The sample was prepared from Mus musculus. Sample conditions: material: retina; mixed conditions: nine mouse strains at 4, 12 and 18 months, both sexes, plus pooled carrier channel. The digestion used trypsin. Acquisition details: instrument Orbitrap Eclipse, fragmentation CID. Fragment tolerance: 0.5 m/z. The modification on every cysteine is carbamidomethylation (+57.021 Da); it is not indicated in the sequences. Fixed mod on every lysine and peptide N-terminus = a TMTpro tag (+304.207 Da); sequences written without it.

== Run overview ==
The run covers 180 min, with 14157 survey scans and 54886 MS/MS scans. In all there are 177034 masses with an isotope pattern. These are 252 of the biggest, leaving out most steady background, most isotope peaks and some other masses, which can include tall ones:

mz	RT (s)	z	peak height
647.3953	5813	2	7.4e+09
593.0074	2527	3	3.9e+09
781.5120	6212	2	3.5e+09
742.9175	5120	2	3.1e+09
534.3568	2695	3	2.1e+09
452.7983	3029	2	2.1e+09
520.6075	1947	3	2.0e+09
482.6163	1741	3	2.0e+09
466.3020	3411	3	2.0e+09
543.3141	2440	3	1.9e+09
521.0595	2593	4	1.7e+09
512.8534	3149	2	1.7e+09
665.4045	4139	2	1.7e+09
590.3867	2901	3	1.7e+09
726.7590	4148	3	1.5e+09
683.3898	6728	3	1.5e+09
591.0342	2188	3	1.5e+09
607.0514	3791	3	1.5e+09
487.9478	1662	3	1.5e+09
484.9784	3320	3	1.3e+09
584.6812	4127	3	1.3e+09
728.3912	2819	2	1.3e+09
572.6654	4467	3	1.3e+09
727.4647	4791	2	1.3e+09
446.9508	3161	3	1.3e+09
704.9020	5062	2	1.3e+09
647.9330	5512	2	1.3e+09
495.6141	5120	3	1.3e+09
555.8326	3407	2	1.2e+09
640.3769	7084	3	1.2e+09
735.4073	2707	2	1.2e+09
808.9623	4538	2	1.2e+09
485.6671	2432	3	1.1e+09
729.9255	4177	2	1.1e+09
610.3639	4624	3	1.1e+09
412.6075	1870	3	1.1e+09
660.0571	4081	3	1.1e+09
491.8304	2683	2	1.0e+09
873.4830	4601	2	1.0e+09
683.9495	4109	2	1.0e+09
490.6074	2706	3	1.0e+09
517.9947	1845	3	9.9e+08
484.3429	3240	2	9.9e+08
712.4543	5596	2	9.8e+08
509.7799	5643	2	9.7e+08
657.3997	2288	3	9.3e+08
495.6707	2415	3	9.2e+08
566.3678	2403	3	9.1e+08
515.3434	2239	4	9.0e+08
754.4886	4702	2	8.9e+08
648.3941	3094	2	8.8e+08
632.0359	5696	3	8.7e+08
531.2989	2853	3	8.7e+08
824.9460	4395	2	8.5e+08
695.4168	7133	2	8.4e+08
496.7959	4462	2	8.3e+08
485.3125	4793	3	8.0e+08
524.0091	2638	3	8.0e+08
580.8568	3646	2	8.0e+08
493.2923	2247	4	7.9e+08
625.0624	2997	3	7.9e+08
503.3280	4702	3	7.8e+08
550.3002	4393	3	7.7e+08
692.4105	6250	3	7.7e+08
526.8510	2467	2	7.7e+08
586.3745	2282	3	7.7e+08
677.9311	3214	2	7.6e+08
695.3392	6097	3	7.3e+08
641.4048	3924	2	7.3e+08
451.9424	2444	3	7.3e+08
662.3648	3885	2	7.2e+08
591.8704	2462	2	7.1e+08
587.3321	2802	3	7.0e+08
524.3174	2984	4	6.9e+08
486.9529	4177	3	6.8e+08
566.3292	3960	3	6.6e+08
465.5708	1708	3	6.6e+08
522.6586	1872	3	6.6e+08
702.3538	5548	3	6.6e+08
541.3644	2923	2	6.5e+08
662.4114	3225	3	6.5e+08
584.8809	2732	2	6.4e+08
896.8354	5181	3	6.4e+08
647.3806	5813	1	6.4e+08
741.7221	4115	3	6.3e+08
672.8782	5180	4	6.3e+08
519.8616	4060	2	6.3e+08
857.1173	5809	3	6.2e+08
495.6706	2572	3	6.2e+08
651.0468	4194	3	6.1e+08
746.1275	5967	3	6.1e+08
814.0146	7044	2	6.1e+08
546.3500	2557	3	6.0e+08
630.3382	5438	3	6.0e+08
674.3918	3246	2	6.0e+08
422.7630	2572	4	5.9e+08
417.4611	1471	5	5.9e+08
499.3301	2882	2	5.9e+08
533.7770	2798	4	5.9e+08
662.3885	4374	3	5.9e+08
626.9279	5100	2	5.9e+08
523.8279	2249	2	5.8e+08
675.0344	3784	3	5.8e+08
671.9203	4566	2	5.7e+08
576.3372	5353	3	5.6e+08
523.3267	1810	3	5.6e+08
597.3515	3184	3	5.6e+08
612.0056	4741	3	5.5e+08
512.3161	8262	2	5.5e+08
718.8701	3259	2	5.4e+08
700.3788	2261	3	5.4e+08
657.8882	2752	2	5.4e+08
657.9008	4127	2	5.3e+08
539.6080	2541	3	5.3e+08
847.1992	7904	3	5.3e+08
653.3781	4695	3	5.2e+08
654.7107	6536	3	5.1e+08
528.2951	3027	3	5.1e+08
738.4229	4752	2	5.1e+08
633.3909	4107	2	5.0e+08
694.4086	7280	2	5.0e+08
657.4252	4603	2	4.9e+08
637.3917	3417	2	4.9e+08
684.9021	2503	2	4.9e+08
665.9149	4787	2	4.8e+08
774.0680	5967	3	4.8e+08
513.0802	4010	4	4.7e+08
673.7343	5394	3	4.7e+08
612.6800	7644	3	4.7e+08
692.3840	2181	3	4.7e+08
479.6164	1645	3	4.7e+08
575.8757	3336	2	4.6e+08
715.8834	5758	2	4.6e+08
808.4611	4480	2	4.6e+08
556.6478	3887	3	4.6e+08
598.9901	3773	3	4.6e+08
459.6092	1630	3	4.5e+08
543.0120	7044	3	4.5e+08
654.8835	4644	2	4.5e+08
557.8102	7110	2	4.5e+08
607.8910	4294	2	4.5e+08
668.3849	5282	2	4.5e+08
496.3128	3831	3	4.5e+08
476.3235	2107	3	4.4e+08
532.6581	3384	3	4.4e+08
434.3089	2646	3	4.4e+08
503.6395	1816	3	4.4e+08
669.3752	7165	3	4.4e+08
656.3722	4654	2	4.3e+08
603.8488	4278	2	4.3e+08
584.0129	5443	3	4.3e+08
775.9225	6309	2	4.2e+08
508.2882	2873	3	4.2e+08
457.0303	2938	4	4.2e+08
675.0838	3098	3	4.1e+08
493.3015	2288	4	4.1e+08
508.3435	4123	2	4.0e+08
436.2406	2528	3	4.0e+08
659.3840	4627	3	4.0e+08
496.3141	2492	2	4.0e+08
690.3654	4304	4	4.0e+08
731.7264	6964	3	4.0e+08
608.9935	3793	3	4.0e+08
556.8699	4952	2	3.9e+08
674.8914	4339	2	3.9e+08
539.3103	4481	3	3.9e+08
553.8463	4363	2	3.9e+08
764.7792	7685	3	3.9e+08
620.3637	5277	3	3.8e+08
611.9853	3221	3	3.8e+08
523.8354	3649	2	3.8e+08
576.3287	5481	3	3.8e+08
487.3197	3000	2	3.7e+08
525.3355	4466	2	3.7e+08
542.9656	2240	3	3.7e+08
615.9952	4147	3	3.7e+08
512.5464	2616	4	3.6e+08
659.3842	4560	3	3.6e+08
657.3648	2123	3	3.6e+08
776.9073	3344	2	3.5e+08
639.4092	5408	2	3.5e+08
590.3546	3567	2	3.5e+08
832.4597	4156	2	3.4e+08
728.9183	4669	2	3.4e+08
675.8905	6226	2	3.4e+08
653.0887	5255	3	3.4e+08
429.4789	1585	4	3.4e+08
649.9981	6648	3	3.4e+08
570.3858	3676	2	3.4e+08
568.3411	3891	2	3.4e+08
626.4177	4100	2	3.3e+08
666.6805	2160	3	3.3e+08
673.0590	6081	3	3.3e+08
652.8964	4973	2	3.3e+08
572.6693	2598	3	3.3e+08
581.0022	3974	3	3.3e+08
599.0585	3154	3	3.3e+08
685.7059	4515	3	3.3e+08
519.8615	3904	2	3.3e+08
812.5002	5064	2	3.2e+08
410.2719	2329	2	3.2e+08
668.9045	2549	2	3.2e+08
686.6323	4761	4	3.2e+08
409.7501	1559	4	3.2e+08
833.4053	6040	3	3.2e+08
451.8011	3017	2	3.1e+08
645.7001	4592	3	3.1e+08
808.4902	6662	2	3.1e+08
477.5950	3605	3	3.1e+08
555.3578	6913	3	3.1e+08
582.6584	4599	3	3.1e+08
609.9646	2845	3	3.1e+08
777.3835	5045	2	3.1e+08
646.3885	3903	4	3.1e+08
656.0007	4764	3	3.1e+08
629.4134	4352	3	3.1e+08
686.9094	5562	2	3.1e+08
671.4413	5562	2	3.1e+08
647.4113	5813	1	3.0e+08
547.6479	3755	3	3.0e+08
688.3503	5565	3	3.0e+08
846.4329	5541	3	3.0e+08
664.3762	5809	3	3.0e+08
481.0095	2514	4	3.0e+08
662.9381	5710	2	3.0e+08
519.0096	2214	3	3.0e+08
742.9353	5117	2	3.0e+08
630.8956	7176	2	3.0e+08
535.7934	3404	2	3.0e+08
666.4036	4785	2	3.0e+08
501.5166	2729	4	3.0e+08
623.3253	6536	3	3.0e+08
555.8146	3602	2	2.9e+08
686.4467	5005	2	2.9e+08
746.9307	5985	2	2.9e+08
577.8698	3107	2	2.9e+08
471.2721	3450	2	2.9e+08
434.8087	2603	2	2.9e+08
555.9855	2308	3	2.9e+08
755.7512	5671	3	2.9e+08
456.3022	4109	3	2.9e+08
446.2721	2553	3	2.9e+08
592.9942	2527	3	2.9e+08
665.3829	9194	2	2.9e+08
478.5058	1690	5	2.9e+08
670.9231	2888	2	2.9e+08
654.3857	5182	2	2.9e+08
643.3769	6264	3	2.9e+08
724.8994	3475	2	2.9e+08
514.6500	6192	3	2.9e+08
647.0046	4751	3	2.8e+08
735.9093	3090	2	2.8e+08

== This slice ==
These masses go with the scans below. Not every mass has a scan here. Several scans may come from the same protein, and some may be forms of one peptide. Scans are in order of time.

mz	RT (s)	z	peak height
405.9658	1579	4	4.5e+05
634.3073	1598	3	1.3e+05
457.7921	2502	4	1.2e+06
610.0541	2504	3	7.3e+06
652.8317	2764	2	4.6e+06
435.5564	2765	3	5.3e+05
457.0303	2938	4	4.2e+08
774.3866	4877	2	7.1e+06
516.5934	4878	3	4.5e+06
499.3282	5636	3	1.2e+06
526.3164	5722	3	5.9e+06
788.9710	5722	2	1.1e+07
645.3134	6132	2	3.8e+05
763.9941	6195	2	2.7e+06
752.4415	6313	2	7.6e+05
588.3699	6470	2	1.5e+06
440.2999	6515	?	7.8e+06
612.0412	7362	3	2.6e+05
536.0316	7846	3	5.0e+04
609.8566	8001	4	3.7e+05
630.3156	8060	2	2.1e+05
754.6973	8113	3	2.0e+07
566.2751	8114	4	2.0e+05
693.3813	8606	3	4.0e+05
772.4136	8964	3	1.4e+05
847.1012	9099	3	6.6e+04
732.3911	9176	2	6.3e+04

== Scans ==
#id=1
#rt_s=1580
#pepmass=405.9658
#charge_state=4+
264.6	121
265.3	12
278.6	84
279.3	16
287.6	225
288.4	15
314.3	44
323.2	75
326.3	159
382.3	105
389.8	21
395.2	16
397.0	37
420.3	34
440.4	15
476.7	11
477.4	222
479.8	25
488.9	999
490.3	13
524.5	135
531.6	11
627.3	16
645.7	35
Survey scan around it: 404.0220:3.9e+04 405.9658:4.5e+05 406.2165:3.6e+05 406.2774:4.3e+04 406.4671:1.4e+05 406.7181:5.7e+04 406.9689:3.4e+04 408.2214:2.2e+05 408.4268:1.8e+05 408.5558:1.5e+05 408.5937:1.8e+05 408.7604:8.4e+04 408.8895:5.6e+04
Candidates:
1. DGPAPTHELSHR (99%)
Matched peaks:
389.8: y(6)^2+
488.9: y(8)^2+ +PT
326.3: y(8)^3+
524.5: y(9)^2+ +A
420.3: b(1) +D
477.4: b(2) +G
645.7: b(4) +PA
479.8: y(8)-H2O^2+
382.3: y(3)-NH3 or y(10)^3+

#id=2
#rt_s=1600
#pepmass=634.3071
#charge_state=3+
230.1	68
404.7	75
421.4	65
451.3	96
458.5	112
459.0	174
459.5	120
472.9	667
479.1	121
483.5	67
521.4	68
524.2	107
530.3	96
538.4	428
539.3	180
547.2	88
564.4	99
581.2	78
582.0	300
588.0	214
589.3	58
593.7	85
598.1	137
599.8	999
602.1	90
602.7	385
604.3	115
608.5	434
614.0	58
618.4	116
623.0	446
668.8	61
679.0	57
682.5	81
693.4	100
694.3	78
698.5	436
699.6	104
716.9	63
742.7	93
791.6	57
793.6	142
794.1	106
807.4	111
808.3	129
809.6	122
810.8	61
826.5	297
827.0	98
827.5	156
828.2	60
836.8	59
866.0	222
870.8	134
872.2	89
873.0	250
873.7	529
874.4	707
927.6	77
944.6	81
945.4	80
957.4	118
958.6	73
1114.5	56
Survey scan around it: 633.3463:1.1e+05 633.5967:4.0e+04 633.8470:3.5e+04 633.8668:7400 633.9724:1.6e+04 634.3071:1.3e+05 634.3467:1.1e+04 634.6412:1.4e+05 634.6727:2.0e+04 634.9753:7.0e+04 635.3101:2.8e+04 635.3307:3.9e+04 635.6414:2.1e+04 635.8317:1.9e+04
Candidates:
1. NGGCNHMQCSK (99%)
Matched peaks:
451.3: y(1) +K
538.4: y(2) +S
698.5: y(3) +C
826.5: y(4) +Q
957.4: y(5) +M
479.1: y(5)^2+
693.4: b(4)
807.4: b(5) +N
944.6: b(6) +H
472.9: b(6)^2+
602.7: b(8)^2+ +MQ
682.5: b(9)^2+ +C
521.4: y(2)-NH3
716.9: b(10)-H2O^2+
539.3: y(2) 13C
699.6: y(3) 13C
958.6: y(5) 13C

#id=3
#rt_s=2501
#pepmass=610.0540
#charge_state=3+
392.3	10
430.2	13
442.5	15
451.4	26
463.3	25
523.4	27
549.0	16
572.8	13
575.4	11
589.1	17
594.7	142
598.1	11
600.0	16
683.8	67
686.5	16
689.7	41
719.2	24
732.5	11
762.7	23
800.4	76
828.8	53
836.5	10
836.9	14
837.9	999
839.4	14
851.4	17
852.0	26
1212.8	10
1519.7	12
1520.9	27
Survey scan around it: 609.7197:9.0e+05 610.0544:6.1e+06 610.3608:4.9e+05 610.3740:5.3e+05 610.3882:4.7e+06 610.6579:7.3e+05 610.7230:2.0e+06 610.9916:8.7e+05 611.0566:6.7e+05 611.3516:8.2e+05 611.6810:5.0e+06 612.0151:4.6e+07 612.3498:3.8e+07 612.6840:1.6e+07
Candidates:
1. SAPATGGVKK (85%)
Matched peaks:
451.4: y(1) +K
683.8: y(8)^2+
719.2: y(9)^2+ +A
392.3: b(1) +S
463.3: b(2) +A
732.5: b(5) +PAT
689.7: b(9)^2+

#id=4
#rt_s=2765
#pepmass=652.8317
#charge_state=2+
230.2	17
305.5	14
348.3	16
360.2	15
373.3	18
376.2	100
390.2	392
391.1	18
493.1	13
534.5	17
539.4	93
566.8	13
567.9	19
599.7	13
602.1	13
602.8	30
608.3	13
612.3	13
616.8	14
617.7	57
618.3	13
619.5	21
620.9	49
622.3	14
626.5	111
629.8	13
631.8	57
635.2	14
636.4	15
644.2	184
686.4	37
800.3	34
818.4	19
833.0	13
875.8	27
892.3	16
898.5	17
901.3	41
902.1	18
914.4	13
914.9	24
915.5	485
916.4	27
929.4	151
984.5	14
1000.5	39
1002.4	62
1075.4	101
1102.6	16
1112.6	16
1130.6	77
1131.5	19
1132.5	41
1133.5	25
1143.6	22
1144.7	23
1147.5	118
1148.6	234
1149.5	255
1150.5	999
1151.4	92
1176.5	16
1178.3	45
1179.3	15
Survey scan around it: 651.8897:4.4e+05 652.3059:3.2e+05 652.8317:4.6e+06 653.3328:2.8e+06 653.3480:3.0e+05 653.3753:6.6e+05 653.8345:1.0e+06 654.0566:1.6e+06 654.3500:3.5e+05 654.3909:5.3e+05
Candidates:
1. AYFNDSQR (99%)
Matched peaks:
390.2: y(3) +SQR
929.4: y(7)
376.2: b(1) +A
539.4: b(2) +Y
686.4: b(3) +F
800.3: b(4) +N
915.5: b(5) +D
1002.4: b(6) +S
1130.6: b(7) +Q
391.1: y(3) 13C
916.4: b(5) 13C
1131.5: b(7) 13C

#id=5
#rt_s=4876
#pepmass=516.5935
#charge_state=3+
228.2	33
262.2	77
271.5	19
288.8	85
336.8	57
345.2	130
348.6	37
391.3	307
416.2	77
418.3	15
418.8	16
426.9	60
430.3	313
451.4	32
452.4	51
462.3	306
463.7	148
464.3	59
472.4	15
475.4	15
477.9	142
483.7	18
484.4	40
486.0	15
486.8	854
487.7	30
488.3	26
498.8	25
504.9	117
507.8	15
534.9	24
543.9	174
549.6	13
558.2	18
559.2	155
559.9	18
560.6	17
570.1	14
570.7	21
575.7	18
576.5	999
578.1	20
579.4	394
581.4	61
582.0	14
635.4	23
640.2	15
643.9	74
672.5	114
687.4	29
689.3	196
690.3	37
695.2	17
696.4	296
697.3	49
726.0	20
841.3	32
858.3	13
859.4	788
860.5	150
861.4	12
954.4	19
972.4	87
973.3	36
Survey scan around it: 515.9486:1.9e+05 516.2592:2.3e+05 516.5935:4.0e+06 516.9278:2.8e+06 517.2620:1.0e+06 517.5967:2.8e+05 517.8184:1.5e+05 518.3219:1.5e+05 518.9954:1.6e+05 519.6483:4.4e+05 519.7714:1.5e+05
Candidates:
1. FEDYLNAESR (99%)
Matched peaks:
262.2: y(2) +SR
391.3: y(3) +E
462.3: y(4) +A
576.5: y(5) +N
288.8: y(5)^2+
689.3: y(6) +L
345.2: y(6)^2+
426.9: y(7)^2+ +Y
484.4: y(8)^2+ +D
452.4: b(1) +F
581.4: b(2) +E
696.4: b(3) +D
859.4: b(4) +Y
430.3: b(4)^2+
972.4: b(5) +L
486.8: b(5)^2+
543.9: b(6)^2+ +N
579.4: b(7)^2+ +A
643.9: b(8)^2+ +E
687.4: b(9)^2+ +S
559.2: y(5)-NH3
841.3: b(4)-H2O
477.9: b(5)-H2O^2+
534.9: b(6)-H2O^2+
690.3: y(6) 13C
697.3: b(3) 13C
860.5: b(4) 13C
973.3: b(5) 13C

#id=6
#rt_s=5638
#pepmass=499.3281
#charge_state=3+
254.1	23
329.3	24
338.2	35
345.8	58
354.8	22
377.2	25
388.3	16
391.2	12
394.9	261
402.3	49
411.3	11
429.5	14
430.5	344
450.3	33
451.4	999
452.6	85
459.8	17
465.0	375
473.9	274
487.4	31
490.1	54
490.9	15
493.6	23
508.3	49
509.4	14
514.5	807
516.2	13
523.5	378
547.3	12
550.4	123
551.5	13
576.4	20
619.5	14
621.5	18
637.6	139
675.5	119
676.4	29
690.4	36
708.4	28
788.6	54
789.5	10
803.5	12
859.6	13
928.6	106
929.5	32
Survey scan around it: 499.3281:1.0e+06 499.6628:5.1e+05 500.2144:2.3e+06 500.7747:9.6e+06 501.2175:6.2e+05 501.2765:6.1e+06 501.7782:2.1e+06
Candidates:
1. VATVLASVK (99%)
Matched peaks:
451.4: y(1) +K
550.4: y(2) +V
637.6: y(3) +S
708.4: y(4) +A
354.8: y(4)^2+
675.5: b(4)
338.2: b(4)^2+
788.6: b(5) +L
394.9: b(5)^2+
859.6: b(6) +A
430.5: b(6)^2+
473.9: b(7)^2+ +S
523.5: b(8)^2+ +V
345.8: y(4)-H2O^2+
402.3: y(5)-H2O^2+
329.3: b(4)-H2O^2+
928.6: b(7)-H2O
465.0: b(7)-H2O^2+
514.5: b(8)-H2O^2+
452.6: y(1) 13C
551.5: y(2) 13C
676.4: b(4) 13C
789.5: b(5) 13C
929.5: b(7)-H2O 13C

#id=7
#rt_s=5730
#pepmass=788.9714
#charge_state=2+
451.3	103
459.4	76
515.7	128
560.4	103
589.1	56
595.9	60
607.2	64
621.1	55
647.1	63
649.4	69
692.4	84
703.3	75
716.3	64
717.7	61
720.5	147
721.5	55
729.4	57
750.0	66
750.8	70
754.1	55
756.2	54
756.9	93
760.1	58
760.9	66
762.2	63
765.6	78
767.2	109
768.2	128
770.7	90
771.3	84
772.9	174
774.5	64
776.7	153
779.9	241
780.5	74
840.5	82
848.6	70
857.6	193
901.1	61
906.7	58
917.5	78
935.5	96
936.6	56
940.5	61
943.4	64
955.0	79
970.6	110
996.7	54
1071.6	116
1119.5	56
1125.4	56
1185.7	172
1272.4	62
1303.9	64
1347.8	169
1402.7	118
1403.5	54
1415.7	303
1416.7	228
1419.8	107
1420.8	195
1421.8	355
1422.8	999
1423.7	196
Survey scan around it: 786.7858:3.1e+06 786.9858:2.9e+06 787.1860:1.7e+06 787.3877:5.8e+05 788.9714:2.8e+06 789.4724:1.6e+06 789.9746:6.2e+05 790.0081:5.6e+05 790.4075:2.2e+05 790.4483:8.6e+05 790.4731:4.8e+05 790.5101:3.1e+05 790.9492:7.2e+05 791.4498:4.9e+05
Candidates:
1. SNTIQSLAAIVR (99%)
Matched peaks:
729.4: y(7)
857.6: y(8) +Q
970.6: y(9) +I
1071.6: y(10) +T
1185.7: y(11) +N
607.2: b(3) +SNT
720.5: b(4) +I
848.6: b(5) +Q
935.5: b(6) +S
1119.5: b(8) +LA
1303.9: b(10) +AI
1402.7: b(11) +V
840.5: y(8)-NH3
703.3: b(4)-NH3
917.5: b(6)-H2O
692.4: a(4)
779.9: precursor-H2O^2+
721.5: b(4) 13C
936.6: b(6) 13C
1403.5: b(11) 13C

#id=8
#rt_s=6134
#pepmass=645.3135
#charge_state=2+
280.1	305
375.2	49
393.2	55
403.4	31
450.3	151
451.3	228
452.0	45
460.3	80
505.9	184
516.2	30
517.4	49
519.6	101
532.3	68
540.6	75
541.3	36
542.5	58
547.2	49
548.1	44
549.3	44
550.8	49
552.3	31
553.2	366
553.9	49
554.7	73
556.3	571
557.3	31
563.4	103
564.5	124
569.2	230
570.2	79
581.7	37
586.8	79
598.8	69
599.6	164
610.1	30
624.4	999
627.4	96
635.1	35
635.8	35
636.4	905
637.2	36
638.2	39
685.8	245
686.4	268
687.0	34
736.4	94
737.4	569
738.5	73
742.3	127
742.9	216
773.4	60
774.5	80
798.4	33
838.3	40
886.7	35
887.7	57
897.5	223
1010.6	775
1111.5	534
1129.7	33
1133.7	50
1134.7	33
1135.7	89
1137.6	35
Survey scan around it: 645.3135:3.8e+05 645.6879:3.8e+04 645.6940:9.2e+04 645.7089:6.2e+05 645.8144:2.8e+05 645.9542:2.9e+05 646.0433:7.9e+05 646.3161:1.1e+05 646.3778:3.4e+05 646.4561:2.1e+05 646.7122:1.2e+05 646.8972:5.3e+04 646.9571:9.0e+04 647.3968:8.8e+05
Candidates:
1. FDAVCLTC (99%)
Matched peaks:
280.1: y(2) +TC
393.2: y(3) +L
553.2: y(4) +C
838.3: y(7) +DAV
737.4: b(4)
897.5: b(5) +C
1010.6: b(6) +L
1111.5: b(7) +T
375.2: y(3)-H2O
636.4: precursor-H2O^2+
738.5: b(4) 13C

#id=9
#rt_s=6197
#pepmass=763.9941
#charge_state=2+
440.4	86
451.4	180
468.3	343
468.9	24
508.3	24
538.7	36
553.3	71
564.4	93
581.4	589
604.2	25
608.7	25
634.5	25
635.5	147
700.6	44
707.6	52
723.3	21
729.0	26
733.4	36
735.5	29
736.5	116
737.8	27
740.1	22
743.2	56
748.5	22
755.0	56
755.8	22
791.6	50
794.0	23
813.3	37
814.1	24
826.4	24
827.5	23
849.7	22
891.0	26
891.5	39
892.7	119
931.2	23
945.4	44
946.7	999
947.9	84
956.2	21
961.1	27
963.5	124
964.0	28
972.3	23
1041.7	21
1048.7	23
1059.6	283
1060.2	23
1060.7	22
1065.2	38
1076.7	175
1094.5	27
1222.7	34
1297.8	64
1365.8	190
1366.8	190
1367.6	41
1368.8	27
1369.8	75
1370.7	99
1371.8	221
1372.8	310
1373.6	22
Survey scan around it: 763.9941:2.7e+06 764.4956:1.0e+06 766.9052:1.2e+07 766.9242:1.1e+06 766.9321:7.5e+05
Candidates:
1. YLPLTALK (99%)
Matched peaks:
451.4: y(1) +K
564.4: y(2) +L
635.5: y(3) +A
736.5: y(4) +T
849.7: y(5) +L
946.7: y(6) +P
1059.6: y(7) +L
468.3: b(1) +Y
581.4: b(2) +L
791.6: b(4) +PL
892.7: b(5) +T
1076.7: b(7) +AL
1041.7: y(7)-H2O
440.4: a(1)
553.3: a(2)
1048.7: a(7)
755.0: precursor-H2O^2+
947.9: y(6) 13C

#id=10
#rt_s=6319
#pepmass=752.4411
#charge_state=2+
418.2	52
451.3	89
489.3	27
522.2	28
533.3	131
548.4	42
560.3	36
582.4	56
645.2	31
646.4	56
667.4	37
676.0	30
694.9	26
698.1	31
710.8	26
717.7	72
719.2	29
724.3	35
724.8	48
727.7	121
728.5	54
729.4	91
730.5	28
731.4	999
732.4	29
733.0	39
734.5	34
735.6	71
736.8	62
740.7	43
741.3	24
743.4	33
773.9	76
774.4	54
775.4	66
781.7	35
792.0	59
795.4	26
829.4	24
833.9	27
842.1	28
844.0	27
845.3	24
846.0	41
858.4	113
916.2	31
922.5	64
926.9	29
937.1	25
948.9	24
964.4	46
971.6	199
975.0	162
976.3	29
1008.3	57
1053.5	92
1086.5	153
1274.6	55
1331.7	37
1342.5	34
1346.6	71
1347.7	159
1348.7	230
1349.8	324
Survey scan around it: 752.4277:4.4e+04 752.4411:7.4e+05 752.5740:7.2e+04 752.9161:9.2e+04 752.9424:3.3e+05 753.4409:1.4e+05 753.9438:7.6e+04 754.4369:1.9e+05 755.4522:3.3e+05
Candidates:
1. LDIEFMK (65%)
2. LDLEFMK (30%)
I/L variants: identical fragment masses.
Matched peaks (best match):
451.3: y(1) +K
582.4: y(2) +M
729.4: y(3) +F
858.4: y(4) +E
971.6: y(5) +I
1086.5: y(6) +D
418.2: b(1) +L
533.3: b(2) +D
646.4: b(3) +I
775.4: b(4) +E
922.5: b(5) +F
1053.5: b(6) +M
743.4: precursor-H2O^2+
730.5: y(3) 13C

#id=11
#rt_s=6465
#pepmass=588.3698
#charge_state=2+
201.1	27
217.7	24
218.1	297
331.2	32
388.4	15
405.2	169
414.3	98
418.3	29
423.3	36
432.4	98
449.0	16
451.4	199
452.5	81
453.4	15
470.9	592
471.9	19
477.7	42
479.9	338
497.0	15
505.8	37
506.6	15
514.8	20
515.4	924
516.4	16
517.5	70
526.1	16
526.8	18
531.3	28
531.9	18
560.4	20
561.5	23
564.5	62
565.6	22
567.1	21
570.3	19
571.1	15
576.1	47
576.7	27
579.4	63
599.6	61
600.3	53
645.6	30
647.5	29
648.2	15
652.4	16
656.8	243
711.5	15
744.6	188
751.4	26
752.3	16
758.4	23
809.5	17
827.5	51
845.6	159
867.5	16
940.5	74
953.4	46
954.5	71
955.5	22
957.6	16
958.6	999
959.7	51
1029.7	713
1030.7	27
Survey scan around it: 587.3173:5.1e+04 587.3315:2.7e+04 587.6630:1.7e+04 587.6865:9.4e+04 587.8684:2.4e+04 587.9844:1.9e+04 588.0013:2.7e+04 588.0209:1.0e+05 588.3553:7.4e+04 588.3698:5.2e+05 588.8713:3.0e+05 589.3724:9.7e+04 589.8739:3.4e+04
Candidates:
1. LLGGVTIAQ (99%)
Matched peaks:
218.1: y(2) +AQ
331.2: y(3) +I
432.4: y(4) +T
758.4: y(8)
418.3: b(1) +L
645.6: b(4) +LGG
744.6: b(5) +V
845.6: b(6) +T
958.6: b(7) +I
1029.7: b(8) +A
201.1: y(2)-NH3
414.3: y(4)-H2O
827.5: b(6)-H2O
579.4: precursor-H2O^2+
959.7: b(7) 13C
1030.7: b(8) 13C

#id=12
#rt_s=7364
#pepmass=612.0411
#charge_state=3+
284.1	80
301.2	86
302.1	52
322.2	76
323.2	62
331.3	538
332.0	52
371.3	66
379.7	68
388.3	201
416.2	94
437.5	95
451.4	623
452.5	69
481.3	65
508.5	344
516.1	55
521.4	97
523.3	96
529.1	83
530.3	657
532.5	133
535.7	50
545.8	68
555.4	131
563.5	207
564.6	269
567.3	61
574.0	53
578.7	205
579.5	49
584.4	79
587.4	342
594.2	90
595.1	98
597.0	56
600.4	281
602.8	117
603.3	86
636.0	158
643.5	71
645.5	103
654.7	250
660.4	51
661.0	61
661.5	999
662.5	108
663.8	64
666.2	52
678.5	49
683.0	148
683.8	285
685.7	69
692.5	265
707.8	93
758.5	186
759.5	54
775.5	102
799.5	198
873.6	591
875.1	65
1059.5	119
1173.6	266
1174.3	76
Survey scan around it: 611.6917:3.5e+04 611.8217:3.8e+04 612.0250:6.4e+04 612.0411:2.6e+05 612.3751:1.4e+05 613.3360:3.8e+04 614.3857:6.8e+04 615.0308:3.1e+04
Candidates:
1. VQLLDWNPLK (99%)
Matched peaks:
451.4: y(1) +K
564.6: y(2) +L
661.5: y(3) +P
331.3: y(3)^2+
775.5: y(4) +N
388.3: y(4)^2+
481.3: y(5)^2+ +W
532.5: b(2) +VQ
645.5: b(3) +L
873.6: b(5) +LD
437.5: b(5)^2+
1059.5: b(6) +W
530.3: b(6)^2+
1173.6: b(7) +N
587.4: b(7)^2+
636.0: b(8)^2+ +P
692.5: b(9)^2+ +L
521.4: b(6)-H2O^2+
758.5: b(4) or y(4)-NH3
452.5: y(1) 13C
662.5: y(3) 13C

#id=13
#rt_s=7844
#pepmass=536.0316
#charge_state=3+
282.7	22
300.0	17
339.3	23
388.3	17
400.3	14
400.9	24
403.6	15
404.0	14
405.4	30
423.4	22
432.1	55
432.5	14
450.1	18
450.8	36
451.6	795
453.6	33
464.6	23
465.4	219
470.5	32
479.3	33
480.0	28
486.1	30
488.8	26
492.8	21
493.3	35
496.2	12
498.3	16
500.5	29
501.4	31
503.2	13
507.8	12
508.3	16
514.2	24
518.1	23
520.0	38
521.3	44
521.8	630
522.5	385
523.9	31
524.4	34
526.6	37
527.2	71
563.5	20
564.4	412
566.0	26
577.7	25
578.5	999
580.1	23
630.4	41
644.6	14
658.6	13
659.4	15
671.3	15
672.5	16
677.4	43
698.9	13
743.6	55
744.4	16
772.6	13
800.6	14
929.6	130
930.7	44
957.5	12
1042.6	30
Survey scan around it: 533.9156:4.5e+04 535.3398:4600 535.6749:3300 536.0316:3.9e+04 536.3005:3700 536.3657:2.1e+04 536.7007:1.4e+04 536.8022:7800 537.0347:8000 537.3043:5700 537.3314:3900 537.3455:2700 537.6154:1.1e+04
Candidates:
1. VLIIGELLK (99%)
Matched peaks:
451.6: y(1) +K
564.4: y(2) +L
677.4: y(3) +L
339.3: y(3)^2+
488.8: y(6)^2+ +IGE
743.6: b(4)
400.9: b(5)^2+ +G
929.6: b(6) +E
465.4: b(6)^2+
521.8: b(7)^2+ +L
578.5: b(8)^2+ +L
930.7: b(6) 13C

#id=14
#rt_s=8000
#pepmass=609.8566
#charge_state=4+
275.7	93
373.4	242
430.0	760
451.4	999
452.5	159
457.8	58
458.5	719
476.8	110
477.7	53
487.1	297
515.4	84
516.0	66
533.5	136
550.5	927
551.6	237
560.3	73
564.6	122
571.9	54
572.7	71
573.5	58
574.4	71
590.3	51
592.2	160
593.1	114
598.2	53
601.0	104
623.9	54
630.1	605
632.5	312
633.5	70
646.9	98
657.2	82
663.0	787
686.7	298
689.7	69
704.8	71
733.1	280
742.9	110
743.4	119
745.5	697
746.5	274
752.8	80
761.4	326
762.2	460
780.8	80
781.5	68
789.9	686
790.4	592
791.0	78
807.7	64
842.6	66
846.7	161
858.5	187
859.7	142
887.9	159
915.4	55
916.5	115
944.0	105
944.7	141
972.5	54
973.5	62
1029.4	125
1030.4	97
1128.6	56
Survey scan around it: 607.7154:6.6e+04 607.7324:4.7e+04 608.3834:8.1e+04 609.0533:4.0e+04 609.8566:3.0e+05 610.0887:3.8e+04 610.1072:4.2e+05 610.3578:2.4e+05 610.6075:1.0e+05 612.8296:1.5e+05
Candidates:
1. DVLILGGGDGGILCEIVK (99%)
Matched peaks:
451.4: y(1) +K
550.5: y(2) +V
275.7: y(2)^2+
476.8: y(5)^2+ +CEI
646.9: y(9)^2+
733.1: y(11)^2+ +GD
761.4: y(12)^2+ +G
789.9: y(13)^2+ +G
846.7: y(14)^2+ +L
632.5: b(3) +DVL
745.5: b(4) +I
373.4: b(4)^2+
858.5: b(5) +L
430.0: b(5)^2+
458.5: b(6)^2+ +G
972.5: b(7) +G
515.4: b(8)^2+ +G
630.1: b(11)^2+ +DGG
686.7: b(12)^2+ +I
742.9: b(13)^2+ +L
887.9: b(15)^2+ +CE
944.0: b(16)^2+ +I
533.5: y(6)^2+ or y(2)-NH3
452.5: y(1) 13C
551.6: y(2) 13C
633.5: b(3) 13C
746.5: b(4) 13C

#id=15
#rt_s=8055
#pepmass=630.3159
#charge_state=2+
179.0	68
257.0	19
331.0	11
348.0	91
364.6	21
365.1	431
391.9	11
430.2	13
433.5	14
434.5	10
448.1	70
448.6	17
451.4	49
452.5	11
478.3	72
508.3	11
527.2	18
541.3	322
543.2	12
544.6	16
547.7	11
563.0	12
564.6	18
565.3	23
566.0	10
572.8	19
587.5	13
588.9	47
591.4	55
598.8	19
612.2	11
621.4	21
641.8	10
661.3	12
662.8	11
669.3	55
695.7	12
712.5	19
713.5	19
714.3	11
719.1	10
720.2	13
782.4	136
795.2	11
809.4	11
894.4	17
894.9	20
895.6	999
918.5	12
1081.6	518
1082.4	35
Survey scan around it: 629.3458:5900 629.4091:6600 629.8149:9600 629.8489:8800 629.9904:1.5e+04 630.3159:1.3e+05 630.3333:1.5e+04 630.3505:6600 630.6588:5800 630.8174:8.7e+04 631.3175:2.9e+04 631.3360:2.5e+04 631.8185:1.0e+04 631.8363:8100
Candidates:
1. CGFLLWC (99%)
Matched peaks:
179.0: y(1) +C
365.1: y(2) +W
478.3: y(3) +L
591.4: y(4) +L
669.3: b(3) +CGF
782.4: b(4) +L
895.6: b(5) +L
1081.6: b(6) +W
348.0: y(2)-NH3
621.4: precursor-H2O^2+
1082.4: b(6) 13C

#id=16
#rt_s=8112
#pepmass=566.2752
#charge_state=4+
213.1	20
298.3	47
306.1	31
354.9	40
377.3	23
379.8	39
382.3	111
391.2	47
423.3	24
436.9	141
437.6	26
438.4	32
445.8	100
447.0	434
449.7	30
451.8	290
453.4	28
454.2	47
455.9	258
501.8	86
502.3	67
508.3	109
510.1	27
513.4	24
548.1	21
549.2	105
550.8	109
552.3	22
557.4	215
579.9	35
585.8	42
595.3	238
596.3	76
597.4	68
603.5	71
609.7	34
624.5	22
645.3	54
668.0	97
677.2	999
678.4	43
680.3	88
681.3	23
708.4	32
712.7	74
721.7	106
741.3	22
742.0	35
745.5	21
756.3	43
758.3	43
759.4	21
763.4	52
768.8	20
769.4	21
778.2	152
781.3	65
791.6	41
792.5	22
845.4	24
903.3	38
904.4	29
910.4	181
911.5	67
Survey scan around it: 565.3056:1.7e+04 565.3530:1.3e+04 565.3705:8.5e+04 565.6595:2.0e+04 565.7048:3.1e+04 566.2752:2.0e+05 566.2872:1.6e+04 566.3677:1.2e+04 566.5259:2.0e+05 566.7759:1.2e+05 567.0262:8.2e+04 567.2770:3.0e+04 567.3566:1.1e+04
Candidates:
1. MEDTEPFSAELLSAMMR (99%)
Matched peaks:
306.1: y(2) +MR
508.3: y(4) +AM
595.3: y(5) +S
708.4: y(6) +L
677.2: y(12)^2+
680.3: b(3) +MED
781.3: b(4) +T
910.4: b(5) +E
455.9: b(5)^2+
721.7: b(10)^2+
778.2: b(11)^2+ +L
668.0: y(12)-H2O^2+
596.3: y(5) 13C
681.3: b(3) 13C
911.5: b(5) 13C

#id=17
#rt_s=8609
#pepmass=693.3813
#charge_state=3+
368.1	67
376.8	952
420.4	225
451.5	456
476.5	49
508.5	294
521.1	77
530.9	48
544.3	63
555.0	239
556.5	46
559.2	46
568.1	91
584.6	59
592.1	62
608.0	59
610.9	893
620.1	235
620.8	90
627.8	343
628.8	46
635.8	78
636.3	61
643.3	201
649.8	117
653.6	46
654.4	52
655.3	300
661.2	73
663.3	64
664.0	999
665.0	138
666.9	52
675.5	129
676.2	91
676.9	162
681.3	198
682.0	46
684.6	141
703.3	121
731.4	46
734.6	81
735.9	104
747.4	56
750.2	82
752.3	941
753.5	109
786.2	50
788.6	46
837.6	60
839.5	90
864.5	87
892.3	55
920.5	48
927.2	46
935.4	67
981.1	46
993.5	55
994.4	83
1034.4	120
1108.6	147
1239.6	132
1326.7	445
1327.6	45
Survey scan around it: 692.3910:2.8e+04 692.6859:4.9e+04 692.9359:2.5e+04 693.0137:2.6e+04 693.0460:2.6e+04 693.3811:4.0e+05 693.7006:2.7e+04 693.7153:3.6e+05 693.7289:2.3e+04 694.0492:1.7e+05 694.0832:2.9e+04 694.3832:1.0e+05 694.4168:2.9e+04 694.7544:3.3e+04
Candidates:
1. FWIIEDMSPFGK (99%)
Matched peaks:
451.5: y(1) +K
508.5: y(2) +G
655.3: y(3) +F
752.3: y(4) +P
376.8: y(4)^2+
839.5: y(5) +S
420.4: y(5)^2+
608.0: y(8)^2+ +EDM
864.5: b(4)
993.5: b(5) +E
1108.6: b(6) +D
555.0: b(6)^2+
1239.6: b(7) +M
620.8: b(7)^2+
1326.7: b(8) +S
664.0: b(8)^2+
786.2: b(10)^2+ +PF
703.3: b(9)-H2O^2+

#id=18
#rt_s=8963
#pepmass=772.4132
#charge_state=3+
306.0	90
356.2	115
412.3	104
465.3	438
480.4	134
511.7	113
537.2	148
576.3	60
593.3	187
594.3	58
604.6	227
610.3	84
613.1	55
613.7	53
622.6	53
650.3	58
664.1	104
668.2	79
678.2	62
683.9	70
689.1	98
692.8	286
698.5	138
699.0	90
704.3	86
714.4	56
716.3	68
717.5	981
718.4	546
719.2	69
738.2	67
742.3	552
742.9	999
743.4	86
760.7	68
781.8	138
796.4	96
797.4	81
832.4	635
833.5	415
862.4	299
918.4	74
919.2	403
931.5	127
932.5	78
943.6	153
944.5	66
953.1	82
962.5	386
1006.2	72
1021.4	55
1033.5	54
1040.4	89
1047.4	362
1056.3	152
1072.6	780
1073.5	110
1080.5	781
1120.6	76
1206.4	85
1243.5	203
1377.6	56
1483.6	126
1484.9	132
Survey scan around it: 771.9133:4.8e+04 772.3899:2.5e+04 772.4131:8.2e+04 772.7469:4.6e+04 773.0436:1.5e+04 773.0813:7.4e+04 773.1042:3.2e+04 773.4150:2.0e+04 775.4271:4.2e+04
Candidates:
1. IWIPEEPSQVPAALSSTW (99%)
Matched peaks:
593.3: y(5)
832.4: y(8) +PAA
931.5: y(9) +V
1243.5: y(12) +PSQ
717.5: b(3) +IWI
943.6: b(5) +PE
1072.6: b(6) +E
692.8: b(9)^2+ +PSQ
742.9: b(10)^2+ +V
862.4: b(13)^2+ +PAA
918.4: b(14)^2+ +L
962.5: b(15)^2+ +S
1056.3: b(17)^2+ +ST
683.9: b(9)-H2O^2+
953.1: b(15)-H2O^2+
1047.4: b(17)-H2O^2+
594.3: y(5) 13C
718.4: b(3) 13C
833.5: y(8) 13C
932.5: y(9) 13C
944.5: b(5) 13C
1073.5: b(6) 13C

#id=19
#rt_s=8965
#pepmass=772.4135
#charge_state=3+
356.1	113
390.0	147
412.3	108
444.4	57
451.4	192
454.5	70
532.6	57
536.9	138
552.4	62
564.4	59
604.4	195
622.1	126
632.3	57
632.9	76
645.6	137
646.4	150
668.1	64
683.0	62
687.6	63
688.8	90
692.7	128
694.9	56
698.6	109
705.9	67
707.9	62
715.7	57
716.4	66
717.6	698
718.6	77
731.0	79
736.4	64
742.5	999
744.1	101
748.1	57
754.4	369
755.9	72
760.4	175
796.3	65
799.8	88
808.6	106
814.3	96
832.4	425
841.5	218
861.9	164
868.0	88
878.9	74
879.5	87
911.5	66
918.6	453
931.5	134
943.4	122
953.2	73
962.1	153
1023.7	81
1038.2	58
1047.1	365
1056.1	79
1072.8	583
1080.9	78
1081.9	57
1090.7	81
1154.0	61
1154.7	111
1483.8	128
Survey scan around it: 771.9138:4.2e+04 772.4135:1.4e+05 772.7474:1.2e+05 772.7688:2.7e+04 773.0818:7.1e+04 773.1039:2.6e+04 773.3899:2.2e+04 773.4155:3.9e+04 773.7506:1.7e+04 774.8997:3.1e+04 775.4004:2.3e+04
Same precursor as scan 18 and at about the same time. Recurring here: scan 18's b(9)^2+, b(10)^2+, b(13)^2+, b(14)^2+, b(15)^2+, b(17)^2+, y(8) and y(9).
Candidates:
1. IWIPEEPSQVPAALSSTW (90%)
Matched peaks:
832.4: y(8)
931.5: y(9) +V
604.4: b(2) +IW
717.6: b(3) +I
943.4: b(5) +PE
1072.8: b(6) +E
536.9: b(6)^2+
692.7: b(9)^2+ +PSQ
1483.8: b(10) +V
742.5: b(10)^2+
861.9: b(13)^2+ +PAA
918.6: b(14)^2+ +L
962.1: b(15)^2+ +S
1056.1: b(17)^2+ +ST
646.4: y(6)-H2O
953.2: b(15)-H2O^2+
1047.1: b(17)-H2O^2+
814.3: b(4) or y(8)-H2O
718.6: b(3) 13C

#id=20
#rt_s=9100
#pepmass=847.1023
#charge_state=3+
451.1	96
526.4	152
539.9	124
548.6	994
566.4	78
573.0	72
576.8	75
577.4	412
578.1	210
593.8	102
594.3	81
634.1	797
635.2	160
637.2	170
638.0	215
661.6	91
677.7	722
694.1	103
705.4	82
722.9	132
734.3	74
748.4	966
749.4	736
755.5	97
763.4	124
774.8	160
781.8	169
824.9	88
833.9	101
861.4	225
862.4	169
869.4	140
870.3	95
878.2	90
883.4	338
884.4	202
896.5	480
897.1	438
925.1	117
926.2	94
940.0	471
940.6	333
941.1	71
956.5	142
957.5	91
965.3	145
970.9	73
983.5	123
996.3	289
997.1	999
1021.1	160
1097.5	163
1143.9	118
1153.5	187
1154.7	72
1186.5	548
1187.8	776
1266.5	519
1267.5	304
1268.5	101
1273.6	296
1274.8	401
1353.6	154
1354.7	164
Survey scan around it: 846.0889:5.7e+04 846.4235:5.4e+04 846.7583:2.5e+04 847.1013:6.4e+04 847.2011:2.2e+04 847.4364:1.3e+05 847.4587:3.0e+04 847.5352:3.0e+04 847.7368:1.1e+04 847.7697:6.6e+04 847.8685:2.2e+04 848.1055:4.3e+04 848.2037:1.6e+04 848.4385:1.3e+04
Candidates:
1. N(deam)DVFDSLGISPDLLPDDFVR (85%)
Matched peaks:
748.4: y(6)
861.4: y(7) +L
1186.5: y(10) +PDL
593.8: y(10)^2+
1273.6: y(11) +S
637.2: y(11)^2+
694.1: y(12)^2+ +I
983.5: b(6)
1153.5: b(8) +LG
577.4: b(8)^2+
1266.5: b(9) +I
1353.6: b(10) +S
677.7: b(10)^2+
763.4: b(4)-H2O
965.3: b(6)-H2O
896.5: b(14)^2+ or b(5)
1154.7: b(8) 13C
1267.5: b(9) 13C
1354.7: b(10) 13C

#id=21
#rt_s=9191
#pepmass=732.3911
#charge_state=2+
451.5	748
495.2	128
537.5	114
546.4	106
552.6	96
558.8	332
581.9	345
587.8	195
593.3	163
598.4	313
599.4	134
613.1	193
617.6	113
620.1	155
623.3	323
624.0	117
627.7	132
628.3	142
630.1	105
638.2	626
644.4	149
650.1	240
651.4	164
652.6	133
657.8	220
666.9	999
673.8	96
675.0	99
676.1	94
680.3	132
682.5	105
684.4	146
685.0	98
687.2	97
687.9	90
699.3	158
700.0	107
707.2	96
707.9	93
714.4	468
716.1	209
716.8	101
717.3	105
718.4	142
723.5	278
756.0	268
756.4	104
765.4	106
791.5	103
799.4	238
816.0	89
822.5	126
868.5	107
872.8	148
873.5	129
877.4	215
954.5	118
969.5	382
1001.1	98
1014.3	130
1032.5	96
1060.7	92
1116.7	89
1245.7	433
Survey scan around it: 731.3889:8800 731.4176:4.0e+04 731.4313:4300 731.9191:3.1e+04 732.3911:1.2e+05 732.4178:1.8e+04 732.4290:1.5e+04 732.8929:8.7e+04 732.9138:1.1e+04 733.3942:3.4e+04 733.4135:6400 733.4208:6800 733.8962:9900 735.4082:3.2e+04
Candidates:
1. FALEGFFESL (80%)
Matched peaks:
495.2: y(4)
699.3: y(6) +GF
765.4: b(4)
822.5: b(5) +G
969.5: b(6) +F
1116.7: b(7) +F
1245.7: b(8) +E
723.5: precursor-H2O^2+

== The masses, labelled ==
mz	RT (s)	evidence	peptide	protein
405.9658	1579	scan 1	DGPAPTHELSHR	Ccdc9
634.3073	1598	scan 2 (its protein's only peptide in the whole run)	NGGCNHMQCSK	Arih2 (rests on one peptide)
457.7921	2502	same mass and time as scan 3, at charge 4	SAPATGGVKK	H3c2 (or a close relative)
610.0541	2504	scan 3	SAPATGGVKK	H3c2 (or a close relative)
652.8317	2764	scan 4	AYFNDSQR	Hspa8 (or a close relative)
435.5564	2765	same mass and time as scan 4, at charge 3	AYFNDSQR	Hspa8 (or a close relative)
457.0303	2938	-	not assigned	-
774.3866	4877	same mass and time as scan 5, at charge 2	FEDYLNAESR	Septin7
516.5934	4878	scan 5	FEDYLNAESR	Septin7
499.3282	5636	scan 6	VATVLASVK	Caskin1
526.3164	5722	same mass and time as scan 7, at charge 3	SNTIQSLAAIVR	Gnao1
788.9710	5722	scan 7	SNTIQSLAAIVR	Gnao1
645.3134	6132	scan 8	FDAVCLTC	Sae1
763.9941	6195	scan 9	YLPLTALK	Rdh8
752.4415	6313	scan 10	LDIEFMK (I or L uncertain)	Septin7 (or a close relative)
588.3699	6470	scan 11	LLGGVTIAQ	H2ax (or a close relative)
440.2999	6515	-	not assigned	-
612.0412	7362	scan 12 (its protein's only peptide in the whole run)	VQLLDWNPLK	Gcfc2 (rests on one peptide)
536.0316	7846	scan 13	VLIIGELLK	Cct6a (or a close relative)
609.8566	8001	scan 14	DVLILGGGDGGILCEIVK	Sms
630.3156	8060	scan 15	CGFLLWC	Reep5
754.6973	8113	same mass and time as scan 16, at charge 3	MEDTEPFSAELLSAMMR	Gnao1
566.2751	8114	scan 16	MEDTEPFSAELLSAMMR	Gnao1
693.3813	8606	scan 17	FWIIEDMSPFGK	Casz1
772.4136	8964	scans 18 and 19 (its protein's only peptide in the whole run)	IWIPEEPSQVPAALSSTW	Arfgef2 (rests on one peptide)
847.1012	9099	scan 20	N(deam)DVFDSLGISPDLLPDDFVR	Sae1
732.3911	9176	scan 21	FALEGFFESL (uncertain)	Rdh8, if the peptide is right

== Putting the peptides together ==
- Scans 5 and 10: 2 peptides of Septin-7 (Septin7, O55131). These scans cover residues 137-146 and 174-180 of its 436 residues. 1 of the peptides could also come from a close relative.
- Scans 7 and 16: 2 peptides of Guanine nucleotide-binding protein G(o) subunit alpha (Gnao1, P18872). These scans cover residues 75-86 and 114-130 of its 354 residues.
- Scans 8 and 20: 2 peptides of SUMO-activating enzyme subunit 1 (Sae1, Q9R1T2). These scans cover residues 130-137 and 278-297 of its 350 residues.